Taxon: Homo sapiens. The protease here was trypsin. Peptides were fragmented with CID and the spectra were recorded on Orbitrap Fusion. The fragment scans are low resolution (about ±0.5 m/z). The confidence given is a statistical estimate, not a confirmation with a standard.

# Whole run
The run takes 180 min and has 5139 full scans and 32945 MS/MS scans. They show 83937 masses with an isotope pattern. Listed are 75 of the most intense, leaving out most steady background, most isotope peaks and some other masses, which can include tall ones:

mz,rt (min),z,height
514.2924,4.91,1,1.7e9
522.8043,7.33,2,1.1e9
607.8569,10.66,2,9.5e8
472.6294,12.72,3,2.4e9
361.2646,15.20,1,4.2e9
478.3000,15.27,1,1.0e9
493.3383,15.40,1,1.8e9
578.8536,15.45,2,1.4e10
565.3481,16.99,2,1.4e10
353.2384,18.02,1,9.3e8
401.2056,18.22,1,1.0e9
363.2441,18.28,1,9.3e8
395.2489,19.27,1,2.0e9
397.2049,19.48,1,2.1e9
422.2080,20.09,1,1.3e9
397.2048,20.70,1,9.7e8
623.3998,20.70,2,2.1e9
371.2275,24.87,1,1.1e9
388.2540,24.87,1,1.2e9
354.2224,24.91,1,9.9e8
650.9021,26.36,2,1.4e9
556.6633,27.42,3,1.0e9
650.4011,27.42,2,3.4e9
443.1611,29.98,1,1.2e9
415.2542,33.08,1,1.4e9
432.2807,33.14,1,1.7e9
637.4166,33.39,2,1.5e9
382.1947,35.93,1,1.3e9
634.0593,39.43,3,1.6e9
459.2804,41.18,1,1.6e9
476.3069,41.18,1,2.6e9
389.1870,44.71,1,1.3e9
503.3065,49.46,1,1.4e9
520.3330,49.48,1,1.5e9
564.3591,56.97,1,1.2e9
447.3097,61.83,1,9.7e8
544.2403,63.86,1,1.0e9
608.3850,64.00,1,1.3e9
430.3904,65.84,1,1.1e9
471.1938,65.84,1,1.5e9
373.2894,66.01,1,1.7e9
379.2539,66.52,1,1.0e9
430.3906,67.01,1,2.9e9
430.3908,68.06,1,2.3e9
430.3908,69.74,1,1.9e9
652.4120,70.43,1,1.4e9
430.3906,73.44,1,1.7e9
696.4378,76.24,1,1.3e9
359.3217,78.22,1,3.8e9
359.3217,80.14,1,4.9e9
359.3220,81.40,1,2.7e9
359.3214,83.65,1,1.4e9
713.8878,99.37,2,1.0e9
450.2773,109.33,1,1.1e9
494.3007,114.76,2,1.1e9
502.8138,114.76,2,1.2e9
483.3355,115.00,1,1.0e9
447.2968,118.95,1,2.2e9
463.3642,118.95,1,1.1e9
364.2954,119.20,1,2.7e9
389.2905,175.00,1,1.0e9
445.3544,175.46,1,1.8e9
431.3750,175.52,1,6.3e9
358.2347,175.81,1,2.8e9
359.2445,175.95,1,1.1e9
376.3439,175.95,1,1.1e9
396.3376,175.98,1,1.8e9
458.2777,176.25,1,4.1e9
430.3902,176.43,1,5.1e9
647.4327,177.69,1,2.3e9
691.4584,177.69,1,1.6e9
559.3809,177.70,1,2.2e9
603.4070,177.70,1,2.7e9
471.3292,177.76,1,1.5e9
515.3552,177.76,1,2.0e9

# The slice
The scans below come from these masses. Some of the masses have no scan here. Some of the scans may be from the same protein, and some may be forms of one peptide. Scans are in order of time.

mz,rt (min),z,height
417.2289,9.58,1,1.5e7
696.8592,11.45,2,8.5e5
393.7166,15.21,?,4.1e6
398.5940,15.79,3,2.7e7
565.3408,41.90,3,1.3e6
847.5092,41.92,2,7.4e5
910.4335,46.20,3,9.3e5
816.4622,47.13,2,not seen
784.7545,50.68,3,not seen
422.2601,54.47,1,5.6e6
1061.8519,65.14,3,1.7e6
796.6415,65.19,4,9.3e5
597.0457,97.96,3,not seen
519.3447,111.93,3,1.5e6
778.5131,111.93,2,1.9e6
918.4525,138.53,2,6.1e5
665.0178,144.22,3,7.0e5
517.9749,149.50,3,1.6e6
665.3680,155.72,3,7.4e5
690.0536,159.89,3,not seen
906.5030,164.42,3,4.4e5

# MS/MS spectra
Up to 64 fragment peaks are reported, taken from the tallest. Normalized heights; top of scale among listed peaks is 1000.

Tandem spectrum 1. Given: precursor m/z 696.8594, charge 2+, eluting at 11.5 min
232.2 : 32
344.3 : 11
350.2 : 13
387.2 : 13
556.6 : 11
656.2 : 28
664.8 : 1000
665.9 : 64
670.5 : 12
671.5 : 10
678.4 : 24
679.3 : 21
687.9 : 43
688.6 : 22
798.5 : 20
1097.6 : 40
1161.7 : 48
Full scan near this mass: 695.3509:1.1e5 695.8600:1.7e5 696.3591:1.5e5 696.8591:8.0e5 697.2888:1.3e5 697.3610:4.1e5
Fragment assignments: y2 (232.2), b1 (344.3), b6 (798.5), b9 (1161.7), precursor-H2O(2+) (687.9)
Candidate peptides:
* (+229.16)-NAGGK(+42.01)VTM(+15.99)DGR: 90%

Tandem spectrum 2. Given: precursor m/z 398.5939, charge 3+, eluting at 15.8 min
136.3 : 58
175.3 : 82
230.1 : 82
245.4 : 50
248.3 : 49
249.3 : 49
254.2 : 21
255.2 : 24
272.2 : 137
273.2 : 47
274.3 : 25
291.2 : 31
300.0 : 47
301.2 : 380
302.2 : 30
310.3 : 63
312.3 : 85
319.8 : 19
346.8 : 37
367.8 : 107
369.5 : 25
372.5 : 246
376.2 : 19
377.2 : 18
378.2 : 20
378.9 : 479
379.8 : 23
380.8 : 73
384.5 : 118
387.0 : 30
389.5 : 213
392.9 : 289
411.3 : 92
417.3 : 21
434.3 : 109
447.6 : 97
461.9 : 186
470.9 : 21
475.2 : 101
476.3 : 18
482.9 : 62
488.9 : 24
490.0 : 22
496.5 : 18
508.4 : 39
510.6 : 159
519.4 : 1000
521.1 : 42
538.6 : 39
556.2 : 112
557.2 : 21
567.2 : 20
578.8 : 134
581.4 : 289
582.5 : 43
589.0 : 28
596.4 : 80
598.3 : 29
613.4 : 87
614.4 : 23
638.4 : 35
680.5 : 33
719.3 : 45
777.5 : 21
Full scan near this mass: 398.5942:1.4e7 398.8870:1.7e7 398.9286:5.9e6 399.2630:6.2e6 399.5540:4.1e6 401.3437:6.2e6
Fragment assignments: y1 (175.3), y2 (272.2), y4 (598.3), y7(2+) (447.6), b1 (301.2), b4 (596.4), b6(2+) (461.9), b7(2+) (510.6), y2-H2O (254.2), y2-NH3 (255.2), y3-NH3 (411.3), y4-NH3 (581.4), precursor-H2O(3+) (392.9), y4-NH3 isotope (582.5)
Candidate peptides:
* (+229.16)-AVPVK(+42.01)RPR: 85%

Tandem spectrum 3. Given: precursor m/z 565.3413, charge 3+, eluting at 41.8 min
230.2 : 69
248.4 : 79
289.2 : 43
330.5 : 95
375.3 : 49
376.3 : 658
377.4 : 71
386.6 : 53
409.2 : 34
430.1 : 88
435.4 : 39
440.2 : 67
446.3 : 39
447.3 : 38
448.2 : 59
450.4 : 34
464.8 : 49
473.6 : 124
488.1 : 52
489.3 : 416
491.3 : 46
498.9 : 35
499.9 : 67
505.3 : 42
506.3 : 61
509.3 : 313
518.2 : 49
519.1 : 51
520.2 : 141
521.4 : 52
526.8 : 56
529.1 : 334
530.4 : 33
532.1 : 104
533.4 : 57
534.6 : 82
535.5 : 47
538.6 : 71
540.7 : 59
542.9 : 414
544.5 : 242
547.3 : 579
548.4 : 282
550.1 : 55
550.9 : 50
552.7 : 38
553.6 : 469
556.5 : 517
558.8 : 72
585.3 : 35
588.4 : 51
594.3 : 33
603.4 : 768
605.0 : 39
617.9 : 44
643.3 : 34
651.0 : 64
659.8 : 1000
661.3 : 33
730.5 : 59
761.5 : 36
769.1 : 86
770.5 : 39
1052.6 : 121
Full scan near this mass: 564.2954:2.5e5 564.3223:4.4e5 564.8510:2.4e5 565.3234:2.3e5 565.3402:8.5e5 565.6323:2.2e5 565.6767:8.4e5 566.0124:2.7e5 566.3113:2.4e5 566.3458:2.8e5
Fragment assignments: y1 (376.3), y3(2+) (330.5), y4 (730.5), y8(2+) (553.6), b4 (588.4), b11(2+) (659.8), b7-H2O(2+) (430.1), b9-H2O(2+) (509.3), a1 (289.2), y2 or b3 (489.3), y9(2+) or b10(2+) (603.4), y1 isotope (377.4)
Candidate peptides:
* (+229.16)-STAVTTSSAK(+42.01)IK(+229.16): 90%

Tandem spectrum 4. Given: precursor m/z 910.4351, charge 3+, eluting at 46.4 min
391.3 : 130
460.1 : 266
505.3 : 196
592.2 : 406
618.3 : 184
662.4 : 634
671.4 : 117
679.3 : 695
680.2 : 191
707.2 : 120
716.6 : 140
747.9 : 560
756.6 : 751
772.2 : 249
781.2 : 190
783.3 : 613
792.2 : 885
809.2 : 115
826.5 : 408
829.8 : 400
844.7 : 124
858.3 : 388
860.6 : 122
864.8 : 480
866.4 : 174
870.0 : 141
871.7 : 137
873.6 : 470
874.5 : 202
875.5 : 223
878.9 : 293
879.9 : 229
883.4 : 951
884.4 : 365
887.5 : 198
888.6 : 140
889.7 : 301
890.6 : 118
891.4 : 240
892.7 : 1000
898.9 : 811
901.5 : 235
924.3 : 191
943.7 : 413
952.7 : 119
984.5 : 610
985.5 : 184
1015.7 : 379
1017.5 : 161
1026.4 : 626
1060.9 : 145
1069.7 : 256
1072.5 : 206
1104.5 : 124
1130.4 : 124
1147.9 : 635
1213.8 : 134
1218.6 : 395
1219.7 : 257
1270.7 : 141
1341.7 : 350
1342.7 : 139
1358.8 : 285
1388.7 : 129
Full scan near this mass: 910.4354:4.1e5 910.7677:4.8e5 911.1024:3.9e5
Fragment assignments: y3 (391.3), y4 (505.3), y5 (592.2), y6 (679.3), y7 (826.5), y8 (883.4), y9 (984.5), y11 (1218.6), y12 (1388.7), y14(2+) (781.2), y15(2+) (829.8), y16(2+) (858.3), b6 (901.5), b7 (1015.7), b8 (1072.5), b10 (1270.7), b11 (1341.7), b11(2+) (671.4), b12(2+) (756.6), b13(2+) (792.2), b14(2+) (873.6), b15(2+) (924.3), b16(2+) (952.7), b17(2+) (1026.4), b18(2+) (1069.7), b21(2+) (1213.8), y6 isotope (680.2), y8 isotope (884.4), y9 isotope (985.5), y11 isotope (1219.7), b11 isotope (1342.7)
Candidate peptides:
* (+229.16)-ETPSQENGPTAK(+42.01)AYTGFSSNSER: 99%

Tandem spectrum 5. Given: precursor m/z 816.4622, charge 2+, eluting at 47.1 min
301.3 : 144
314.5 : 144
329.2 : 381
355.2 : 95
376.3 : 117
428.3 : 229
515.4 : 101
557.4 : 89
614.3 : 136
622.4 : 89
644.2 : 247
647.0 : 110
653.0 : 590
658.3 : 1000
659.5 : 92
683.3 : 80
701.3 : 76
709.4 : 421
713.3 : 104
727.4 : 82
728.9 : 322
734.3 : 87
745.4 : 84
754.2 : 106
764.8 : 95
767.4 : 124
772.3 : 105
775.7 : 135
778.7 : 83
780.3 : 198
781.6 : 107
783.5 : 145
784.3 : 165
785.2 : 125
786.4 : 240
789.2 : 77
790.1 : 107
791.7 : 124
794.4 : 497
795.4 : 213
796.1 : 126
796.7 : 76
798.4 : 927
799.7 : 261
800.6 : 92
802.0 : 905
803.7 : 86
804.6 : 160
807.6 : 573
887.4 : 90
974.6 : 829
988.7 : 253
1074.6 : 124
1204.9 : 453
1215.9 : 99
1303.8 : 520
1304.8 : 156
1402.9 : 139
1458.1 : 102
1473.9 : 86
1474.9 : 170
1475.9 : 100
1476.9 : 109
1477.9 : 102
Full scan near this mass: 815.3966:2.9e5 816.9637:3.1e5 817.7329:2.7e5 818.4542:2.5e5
Fragment assignments: y4 (557.4), y5 (658.3), y7 (887.4), y8 (988.7), y10 (1204.9), y11 (1303.8), b1 (329.2), b2 (428.3), b3 (515.4), b5 (745.4), b7 (974.6), b5-H2O (727.4), a1 (301.3), precursor-H2O(2+) (807.6), y5 isotope (659.5), y11 isotope (1304.8)
Candidate peptides:
* (+229.16)-VVSETNDTK(+42.01)VLR: 99%

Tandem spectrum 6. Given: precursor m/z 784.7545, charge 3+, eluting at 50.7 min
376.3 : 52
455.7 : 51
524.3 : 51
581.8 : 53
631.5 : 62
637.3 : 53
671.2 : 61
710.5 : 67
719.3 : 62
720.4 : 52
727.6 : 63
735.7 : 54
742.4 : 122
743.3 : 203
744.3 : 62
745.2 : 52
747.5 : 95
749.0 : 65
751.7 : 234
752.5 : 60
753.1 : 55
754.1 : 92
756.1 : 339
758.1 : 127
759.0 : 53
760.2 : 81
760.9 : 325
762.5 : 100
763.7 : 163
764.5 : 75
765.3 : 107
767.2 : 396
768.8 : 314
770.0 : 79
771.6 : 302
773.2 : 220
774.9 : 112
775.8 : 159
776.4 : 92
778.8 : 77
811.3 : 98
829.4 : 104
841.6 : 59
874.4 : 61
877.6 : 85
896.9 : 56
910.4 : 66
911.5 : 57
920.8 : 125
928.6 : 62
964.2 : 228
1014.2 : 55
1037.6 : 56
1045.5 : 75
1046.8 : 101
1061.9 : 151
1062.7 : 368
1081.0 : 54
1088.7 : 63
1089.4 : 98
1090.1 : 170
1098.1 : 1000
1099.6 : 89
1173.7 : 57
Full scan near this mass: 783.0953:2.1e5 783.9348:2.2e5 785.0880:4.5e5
Fragment assignments: y11 (1062.7), y14(2+) (631.5), y16(2+) (762.5), y18(2+) (841.6), y20(2+) (920.8), y21(2+) (964.2), b5 (671.2), b6 (742.4), b7 (829.4), b8 (928.6), b16(2+) (774.9), b22(2+) (1089.4), b7-H2O (811.3), b8-H2O (910.4)
Candidate peptides:
* (+229.16)-PVSSAASVYAGAGGSGSRISVSR: 90%

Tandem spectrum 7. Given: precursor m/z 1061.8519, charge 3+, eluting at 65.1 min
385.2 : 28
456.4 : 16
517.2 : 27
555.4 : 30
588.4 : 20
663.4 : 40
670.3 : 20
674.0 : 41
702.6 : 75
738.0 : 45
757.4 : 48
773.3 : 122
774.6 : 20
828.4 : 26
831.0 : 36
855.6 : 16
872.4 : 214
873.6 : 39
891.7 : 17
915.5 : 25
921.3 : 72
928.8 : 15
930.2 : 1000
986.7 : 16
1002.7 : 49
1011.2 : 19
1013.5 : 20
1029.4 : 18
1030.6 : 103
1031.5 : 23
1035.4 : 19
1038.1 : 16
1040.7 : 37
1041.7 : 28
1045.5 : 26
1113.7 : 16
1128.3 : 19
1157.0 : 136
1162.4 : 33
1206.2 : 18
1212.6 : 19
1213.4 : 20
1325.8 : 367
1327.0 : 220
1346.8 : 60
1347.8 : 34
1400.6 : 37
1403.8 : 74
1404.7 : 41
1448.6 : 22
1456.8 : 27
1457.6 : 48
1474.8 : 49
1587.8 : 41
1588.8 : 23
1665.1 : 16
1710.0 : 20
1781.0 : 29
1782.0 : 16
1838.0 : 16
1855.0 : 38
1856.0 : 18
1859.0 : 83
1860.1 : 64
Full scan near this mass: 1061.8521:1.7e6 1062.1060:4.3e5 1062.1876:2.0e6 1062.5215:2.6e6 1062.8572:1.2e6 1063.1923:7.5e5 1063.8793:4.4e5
Fragment assignments: y3 (385.2), y4 (555.4), y6 (757.4), y8 (915.5), y9 (1002.7), y12 (1346.8), y12(2+) (674.0), y13 (1403.8), y13(2+) (702.6), y14 (1474.8), y14(2+) (738.0), y16(2+) (831.0), y18 (1859.0), y18(2+) (930.2), y23(2+) (1157.0), b4 (588.4), b6 (773.3), b12 (1325.8), b16 (1710.0), b17 (1781.0), b18 (1838.0), b9-H2O (1040.7), a9 (1030.6), b7 or y17-H2O(2+) (872.4), y12 isotope (1347.8), y13 isotope (1404.7), b17 isotope (1782.0), y18 isotope (1860.1)
Candidate peptides:
* (+229.16)-GTEAGQVGEPGIPTGEAGPSC(+57.02)SSASDK(+42.01)LPR: 99%

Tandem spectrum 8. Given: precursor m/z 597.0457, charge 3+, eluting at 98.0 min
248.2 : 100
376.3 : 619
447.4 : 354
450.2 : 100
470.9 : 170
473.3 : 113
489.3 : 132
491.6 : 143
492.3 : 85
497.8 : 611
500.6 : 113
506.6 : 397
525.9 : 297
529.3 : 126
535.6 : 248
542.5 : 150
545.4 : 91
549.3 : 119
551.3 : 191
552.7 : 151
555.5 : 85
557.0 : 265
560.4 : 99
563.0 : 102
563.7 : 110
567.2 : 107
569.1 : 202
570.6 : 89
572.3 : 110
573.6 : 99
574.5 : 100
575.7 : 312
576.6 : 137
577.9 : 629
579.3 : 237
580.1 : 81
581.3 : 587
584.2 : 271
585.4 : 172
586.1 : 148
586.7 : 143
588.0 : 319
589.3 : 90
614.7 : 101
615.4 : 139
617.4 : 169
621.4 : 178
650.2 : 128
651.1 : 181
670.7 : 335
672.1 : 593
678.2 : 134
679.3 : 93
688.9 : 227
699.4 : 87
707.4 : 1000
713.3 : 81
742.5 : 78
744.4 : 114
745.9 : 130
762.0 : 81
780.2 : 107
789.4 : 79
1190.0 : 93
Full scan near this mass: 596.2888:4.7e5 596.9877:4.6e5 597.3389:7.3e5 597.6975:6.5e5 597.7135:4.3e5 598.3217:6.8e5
Fragment assignments: y1 (376.3), y2 (447.4), y3 (617.4), y5 (789.4), b9(2+) (551.3), b10(2+) (586.7), b11(2+) (672.1), b12(2+) (707.4), b10-H2O(2+) (577.9), a3 (489.3), a4 (560.4)
Candidate peptides:
* (+229.16)-VSTAVLSITAK(+42.01)AK(+229.16): 99%

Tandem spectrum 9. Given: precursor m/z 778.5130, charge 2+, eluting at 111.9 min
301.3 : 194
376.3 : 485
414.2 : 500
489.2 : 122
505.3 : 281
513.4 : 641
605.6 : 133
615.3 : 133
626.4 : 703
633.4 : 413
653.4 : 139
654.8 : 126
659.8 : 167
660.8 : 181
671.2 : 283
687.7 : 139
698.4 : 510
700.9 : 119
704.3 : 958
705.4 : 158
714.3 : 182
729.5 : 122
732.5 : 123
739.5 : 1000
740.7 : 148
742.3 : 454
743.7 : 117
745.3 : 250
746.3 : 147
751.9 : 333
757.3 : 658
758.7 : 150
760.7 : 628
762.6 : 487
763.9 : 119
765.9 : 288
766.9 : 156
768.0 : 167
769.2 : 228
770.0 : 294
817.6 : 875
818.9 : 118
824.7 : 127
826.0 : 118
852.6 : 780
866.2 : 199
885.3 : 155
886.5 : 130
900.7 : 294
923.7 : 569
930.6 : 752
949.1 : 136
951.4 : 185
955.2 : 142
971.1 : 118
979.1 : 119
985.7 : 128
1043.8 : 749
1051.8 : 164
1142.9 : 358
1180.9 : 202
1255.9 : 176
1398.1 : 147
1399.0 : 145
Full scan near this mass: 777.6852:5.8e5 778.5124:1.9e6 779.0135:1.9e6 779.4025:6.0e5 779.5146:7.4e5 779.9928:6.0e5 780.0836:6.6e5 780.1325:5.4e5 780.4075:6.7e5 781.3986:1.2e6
Fragment assignments: y1 (376.3), y2 (505.3), y3 (633.4), y4 (704.3), y5 (817.6), y6 (930.6), y7 (1043.8), y8 (1142.9), y9 (1255.9), b1 (301.3), b2 (414.2), b3 (513.4), b4 (626.4), b5 (739.5), b6 (852.6), b7 (923.7), b8 (1051.8), b9 (1180.9), y3-H2O (615.3), y4 isotope (705.4), b5 isotope (740.7)
Candidate peptides:
* (+229.16)-ALVLLIAQEK(+229.16): 99%

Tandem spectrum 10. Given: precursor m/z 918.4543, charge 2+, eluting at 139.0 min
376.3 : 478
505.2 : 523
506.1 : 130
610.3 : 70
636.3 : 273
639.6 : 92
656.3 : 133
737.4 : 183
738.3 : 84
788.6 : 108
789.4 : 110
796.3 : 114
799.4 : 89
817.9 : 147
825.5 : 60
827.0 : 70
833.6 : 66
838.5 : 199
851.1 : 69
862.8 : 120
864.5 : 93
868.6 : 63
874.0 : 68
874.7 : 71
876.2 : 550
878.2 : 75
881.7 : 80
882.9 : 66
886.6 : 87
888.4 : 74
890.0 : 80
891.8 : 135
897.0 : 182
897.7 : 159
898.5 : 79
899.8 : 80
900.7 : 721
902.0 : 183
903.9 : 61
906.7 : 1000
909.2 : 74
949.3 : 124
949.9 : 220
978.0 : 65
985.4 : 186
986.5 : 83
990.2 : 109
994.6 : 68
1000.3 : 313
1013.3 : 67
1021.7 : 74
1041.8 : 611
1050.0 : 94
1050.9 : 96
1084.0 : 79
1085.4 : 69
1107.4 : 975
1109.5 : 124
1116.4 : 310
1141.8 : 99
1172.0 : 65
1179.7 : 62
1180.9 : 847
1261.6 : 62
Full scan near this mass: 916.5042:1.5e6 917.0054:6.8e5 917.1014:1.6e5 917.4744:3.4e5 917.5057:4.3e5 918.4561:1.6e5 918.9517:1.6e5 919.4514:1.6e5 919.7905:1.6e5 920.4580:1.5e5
Fragment assignments: none made
Candidate peptides: unassigned

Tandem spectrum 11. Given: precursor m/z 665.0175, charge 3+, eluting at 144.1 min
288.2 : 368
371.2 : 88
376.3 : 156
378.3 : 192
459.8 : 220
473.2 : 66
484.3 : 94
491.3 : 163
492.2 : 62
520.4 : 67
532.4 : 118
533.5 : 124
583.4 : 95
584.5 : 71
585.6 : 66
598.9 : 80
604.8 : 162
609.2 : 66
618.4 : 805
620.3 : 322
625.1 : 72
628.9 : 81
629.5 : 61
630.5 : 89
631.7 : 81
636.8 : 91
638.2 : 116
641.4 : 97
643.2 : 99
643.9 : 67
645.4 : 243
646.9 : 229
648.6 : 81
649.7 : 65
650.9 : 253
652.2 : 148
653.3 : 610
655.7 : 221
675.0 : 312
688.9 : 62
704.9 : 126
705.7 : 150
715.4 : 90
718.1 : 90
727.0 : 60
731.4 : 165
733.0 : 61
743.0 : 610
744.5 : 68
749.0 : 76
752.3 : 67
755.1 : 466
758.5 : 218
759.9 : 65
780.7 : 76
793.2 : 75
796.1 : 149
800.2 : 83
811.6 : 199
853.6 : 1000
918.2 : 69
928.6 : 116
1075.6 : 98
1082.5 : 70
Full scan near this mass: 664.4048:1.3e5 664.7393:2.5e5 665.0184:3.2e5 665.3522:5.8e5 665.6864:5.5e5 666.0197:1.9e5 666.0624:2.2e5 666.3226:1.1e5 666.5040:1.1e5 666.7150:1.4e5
Fragment assignments: y2 (288.2), y5 (645.4), y6 (758.5), y7 (928.6), y8 (1075.6), y9(2+) (620.3), y10(2+) (688.9), b4(2+) (378.3), b5(2+) (459.8), b6(2+) (533.5), b8(2+) (675.0), b9(2+) (731.4), b10(2+) (796.1), b11(2+) (853.6), b7(2+) or b3 (618.4)
Candidate peptides:
* (+229.16)-DWSHYFK(+42.01)IIEDLR: 99%

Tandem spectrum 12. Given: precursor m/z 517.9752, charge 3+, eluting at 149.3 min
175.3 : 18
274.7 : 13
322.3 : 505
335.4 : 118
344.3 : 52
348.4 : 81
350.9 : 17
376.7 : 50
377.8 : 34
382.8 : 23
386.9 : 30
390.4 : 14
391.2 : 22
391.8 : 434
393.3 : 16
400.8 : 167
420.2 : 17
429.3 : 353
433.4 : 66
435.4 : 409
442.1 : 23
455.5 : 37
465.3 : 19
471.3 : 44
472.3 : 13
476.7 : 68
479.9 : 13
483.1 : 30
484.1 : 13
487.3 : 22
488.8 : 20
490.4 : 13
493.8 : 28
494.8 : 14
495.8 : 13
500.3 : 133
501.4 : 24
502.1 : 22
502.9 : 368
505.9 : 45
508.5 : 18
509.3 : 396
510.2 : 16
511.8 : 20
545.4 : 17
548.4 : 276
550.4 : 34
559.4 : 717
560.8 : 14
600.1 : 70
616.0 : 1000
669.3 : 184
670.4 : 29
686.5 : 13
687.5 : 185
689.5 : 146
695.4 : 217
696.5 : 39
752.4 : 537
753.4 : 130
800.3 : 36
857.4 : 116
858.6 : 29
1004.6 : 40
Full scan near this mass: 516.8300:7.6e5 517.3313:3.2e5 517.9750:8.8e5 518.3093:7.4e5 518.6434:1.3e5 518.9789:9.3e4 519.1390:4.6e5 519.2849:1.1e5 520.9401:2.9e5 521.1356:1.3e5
Fragment assignments: y2 (322.3), y3 (435.4), y4 (548.4), y5 (695.4), y5(2+) (348.4), y6 (752.4), y6(2+) (376.7), y7(2+) (433.4), y8(2+) (476.7), b3 (471.3), b5 (687.5), b6 (800.3), b6(2+) (400.8), b7 (857.4), b7(2+) (429.3), b8 (1004.6), b8(2+) (502.9), b9(2+) (559.4), b10(2+) (616.0), b11(2+) (689.5), b5-H2O (669.3), b6-H2O(2+) (391.8), b8-H2O(2+) (493.8), b9-H2O(2+) (550.4), b3 isotope (472.3), b5-H2O isotope (670.4), y5 isotope (696.5), y6 isotope (753.4), b7 isotope (858.6)
Candidate peptides:
* (+229.16)-AAVESLGFILFR: 99%

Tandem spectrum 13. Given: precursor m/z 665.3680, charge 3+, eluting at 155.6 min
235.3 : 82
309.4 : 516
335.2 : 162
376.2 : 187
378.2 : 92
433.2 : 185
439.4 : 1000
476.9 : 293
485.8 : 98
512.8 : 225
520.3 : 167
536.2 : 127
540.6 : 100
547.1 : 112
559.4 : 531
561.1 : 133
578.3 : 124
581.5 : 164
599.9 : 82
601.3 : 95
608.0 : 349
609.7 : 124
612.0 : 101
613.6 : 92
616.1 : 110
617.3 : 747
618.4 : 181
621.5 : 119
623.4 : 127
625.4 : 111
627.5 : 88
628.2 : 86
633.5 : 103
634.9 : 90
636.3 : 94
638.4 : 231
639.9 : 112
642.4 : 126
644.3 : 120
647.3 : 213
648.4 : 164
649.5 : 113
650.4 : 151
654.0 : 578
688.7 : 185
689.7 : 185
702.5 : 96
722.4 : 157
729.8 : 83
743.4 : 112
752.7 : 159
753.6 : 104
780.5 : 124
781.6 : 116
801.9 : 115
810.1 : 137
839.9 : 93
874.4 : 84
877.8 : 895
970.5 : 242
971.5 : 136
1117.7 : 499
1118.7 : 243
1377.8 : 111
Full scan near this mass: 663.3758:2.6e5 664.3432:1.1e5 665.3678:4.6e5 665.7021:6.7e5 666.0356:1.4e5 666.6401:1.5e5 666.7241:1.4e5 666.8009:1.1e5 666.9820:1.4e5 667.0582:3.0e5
Fragment assignments: y1 (376.2), y2 (433.2), y3 (520.3), y4 (617.3), y4(2+) (309.4), y5 (780.5), y6(2+) (439.4), y7(2+) (512.8), y8(2+) (578.3), b6 (970.5), b6(2+) (485.8), b7 (1117.7), b7(2+) (559.4), b8(2+) (608.0), b12(2+) (810.1), b6-H2O(2+) (476.9), y4 isotope (618.4), b6 isotope (971.5), b7 isotope (1118.7)
Candidate peptides:
* (+229.16)-FYVLSMFPYPSGK(+229.16): 99%

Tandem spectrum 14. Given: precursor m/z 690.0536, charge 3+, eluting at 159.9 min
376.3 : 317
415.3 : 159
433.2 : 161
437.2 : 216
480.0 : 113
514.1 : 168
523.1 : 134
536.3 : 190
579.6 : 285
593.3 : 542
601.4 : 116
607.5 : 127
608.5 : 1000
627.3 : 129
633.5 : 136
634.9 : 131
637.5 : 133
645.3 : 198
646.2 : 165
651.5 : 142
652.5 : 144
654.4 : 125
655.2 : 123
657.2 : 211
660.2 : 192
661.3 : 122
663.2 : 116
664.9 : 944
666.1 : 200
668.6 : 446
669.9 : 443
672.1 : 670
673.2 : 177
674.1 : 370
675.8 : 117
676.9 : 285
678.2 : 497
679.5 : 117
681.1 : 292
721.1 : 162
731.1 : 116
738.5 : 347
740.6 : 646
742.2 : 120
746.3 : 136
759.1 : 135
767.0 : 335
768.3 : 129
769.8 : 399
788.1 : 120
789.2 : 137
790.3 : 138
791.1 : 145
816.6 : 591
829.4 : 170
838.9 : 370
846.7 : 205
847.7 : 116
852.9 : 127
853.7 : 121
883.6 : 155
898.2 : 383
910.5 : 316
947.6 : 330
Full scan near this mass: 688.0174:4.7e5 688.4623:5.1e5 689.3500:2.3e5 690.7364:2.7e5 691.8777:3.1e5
Fragment assignments: y3 (437.2), y4 (536.3), y5 (593.3), y6 (740.6), y8 (910.5), y12(2+) (676.9), b5 (829.4), b9(2+) (608.5), b10(2+) (664.9), b11(2+) (738.5), b12(2+) (767.0), b13(2+) (816.6), b14(2+) (898.2), b15(2+) (947.6)
Candidate peptides:
* (+229.16)-VVQC(+57.02)ISELGIFGVYVR: 99%

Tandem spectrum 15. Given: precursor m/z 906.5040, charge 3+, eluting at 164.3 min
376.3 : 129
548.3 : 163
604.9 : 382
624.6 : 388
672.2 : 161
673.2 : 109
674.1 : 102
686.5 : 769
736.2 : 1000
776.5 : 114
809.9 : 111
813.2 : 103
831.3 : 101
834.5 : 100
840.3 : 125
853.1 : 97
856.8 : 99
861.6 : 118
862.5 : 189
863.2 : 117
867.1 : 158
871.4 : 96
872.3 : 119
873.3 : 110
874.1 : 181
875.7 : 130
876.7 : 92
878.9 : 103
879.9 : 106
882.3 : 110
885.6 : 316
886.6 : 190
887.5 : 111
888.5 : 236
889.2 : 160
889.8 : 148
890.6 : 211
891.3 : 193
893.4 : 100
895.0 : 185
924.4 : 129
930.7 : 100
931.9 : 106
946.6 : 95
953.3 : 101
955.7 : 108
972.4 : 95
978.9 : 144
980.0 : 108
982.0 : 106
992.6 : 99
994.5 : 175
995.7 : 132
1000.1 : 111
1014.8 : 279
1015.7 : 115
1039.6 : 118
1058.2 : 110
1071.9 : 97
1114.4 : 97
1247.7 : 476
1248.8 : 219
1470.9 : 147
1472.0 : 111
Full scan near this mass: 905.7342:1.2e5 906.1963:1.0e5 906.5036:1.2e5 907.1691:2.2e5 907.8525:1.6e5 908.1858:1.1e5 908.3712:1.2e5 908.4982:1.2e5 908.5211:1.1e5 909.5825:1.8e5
Fragment assignments: y1 (376.3), y5 (776.5), y7 (994.5), y10 (1247.7), b7(2+) (548.3), b8(2+) (604.9), b9(2+) (686.5), b10 (1470.9), b10(2+) (736.2), b12(2+) (813.2), b13(2+) (862.5), b16(2+) (1000.1), b18(2+) (1114.4), y10(2+) or a3 (624.6), y7 isotope (995.7), y10 isotope (1248.8), b10 isotope (1472.0)
Candidate peptides:
* (+229.16)-WVHIVC(+57.02)ALYVPGVAFGDIDK(+229.16): 99%

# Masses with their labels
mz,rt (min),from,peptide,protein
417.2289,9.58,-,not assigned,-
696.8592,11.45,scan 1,(+229.16)-NAGGK(+42.01)VTM(+15.99)DGR,PPM1G
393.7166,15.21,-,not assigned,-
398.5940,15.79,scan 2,(+229.16)-AVPVK(+42.01)RPR,RALY
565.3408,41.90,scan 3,(+229.16)-STAVTTSSAK(+42.01)IK(+229.16),RALY
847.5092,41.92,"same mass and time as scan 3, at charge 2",(+229.16)-STAVTTSSAK(+42.01)IK(+229.16),RALY
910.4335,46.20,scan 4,(+229.16)-ETPSQENGPTAK(+42.01)AYTGFSSNSER,PPM1G
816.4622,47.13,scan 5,(+229.16)-VVSETNDTK(+42.01)VLR,KRT18 (or a close relative)
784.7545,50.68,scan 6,(+229.16)-PVSSAASVYAGAGGSGSRISVSR,KRT18 (or a close relative)
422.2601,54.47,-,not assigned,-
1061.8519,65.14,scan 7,(+229.16)-GTEAGQVGEPGIPTGEAGPSC(+57.02)SSASDK(+42.01)LPR,PPM1G
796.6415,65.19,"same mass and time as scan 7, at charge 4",(+229.16)-GTEAGQVGEPGIPTGEAGPSC(+57.02)SSASDK(+42.01)LPR,PPM1G
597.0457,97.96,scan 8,(+229.16)-VSTAVLSITAK(+42.01)AK(+229.16),PSMD1
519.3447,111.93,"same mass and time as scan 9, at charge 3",(+229.16)-ALVLLIAQEK(+229.16),GSS
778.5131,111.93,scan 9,(+229.16)-ALVLLIAQEK(+229.16),GSS
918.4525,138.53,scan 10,not assigned,-
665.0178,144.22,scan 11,(+229.16)-DWSHYFK(+42.01)IIEDLR,KRT18 (or a close relative)
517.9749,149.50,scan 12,(+229.16)-AAVESLGFILFR,PSMD1
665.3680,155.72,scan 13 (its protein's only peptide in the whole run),(+229.16)-FYVLSMFPYPSGK(+229.16),LARS2 (rests on one peptide)
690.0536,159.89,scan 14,(+229.16)-VVQC(+57.02)ISELGIFGVYVR,GSS
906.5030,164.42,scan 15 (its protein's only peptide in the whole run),(+229.16)-WVHIVC(+57.02)ALYVPGVAFGDIDK(+229.16),PHF14 (rests on one peptide)

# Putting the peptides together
- Scans 1, 4 and 7: 3 peptides of Protein phosphatase 1G (PPM1G, O15355). These scans cover residues 198-250 and 379-389 of its 546 residues.
- Scans 2 and 3: 2 peptides of RNA-binding protein Raly (RALY, Q9UKM9). These scans cover residues 142-149 and 170-181 of its 306 residues.
- Scans 5, 6 and 11: 3 peptides of Keratin, type I cytoskeletal 18 (KRT18, P05783). These scans cover residues 28-50, 125-137 and 418-429 of its 430 residues.
- Scans 8 and 12: 2 peptides of 26S proteasome non-ATPase regulatory subunit 1 (PSMD1, Q99460). These scans cover residues 617-628 and 828-840 of its 953 residues.
- Scans 9 and 14: 2 peptides of Glutathione synthetase (GSS, P48637). These scans cover residues 204-213 and 419-434 of its 474 residues.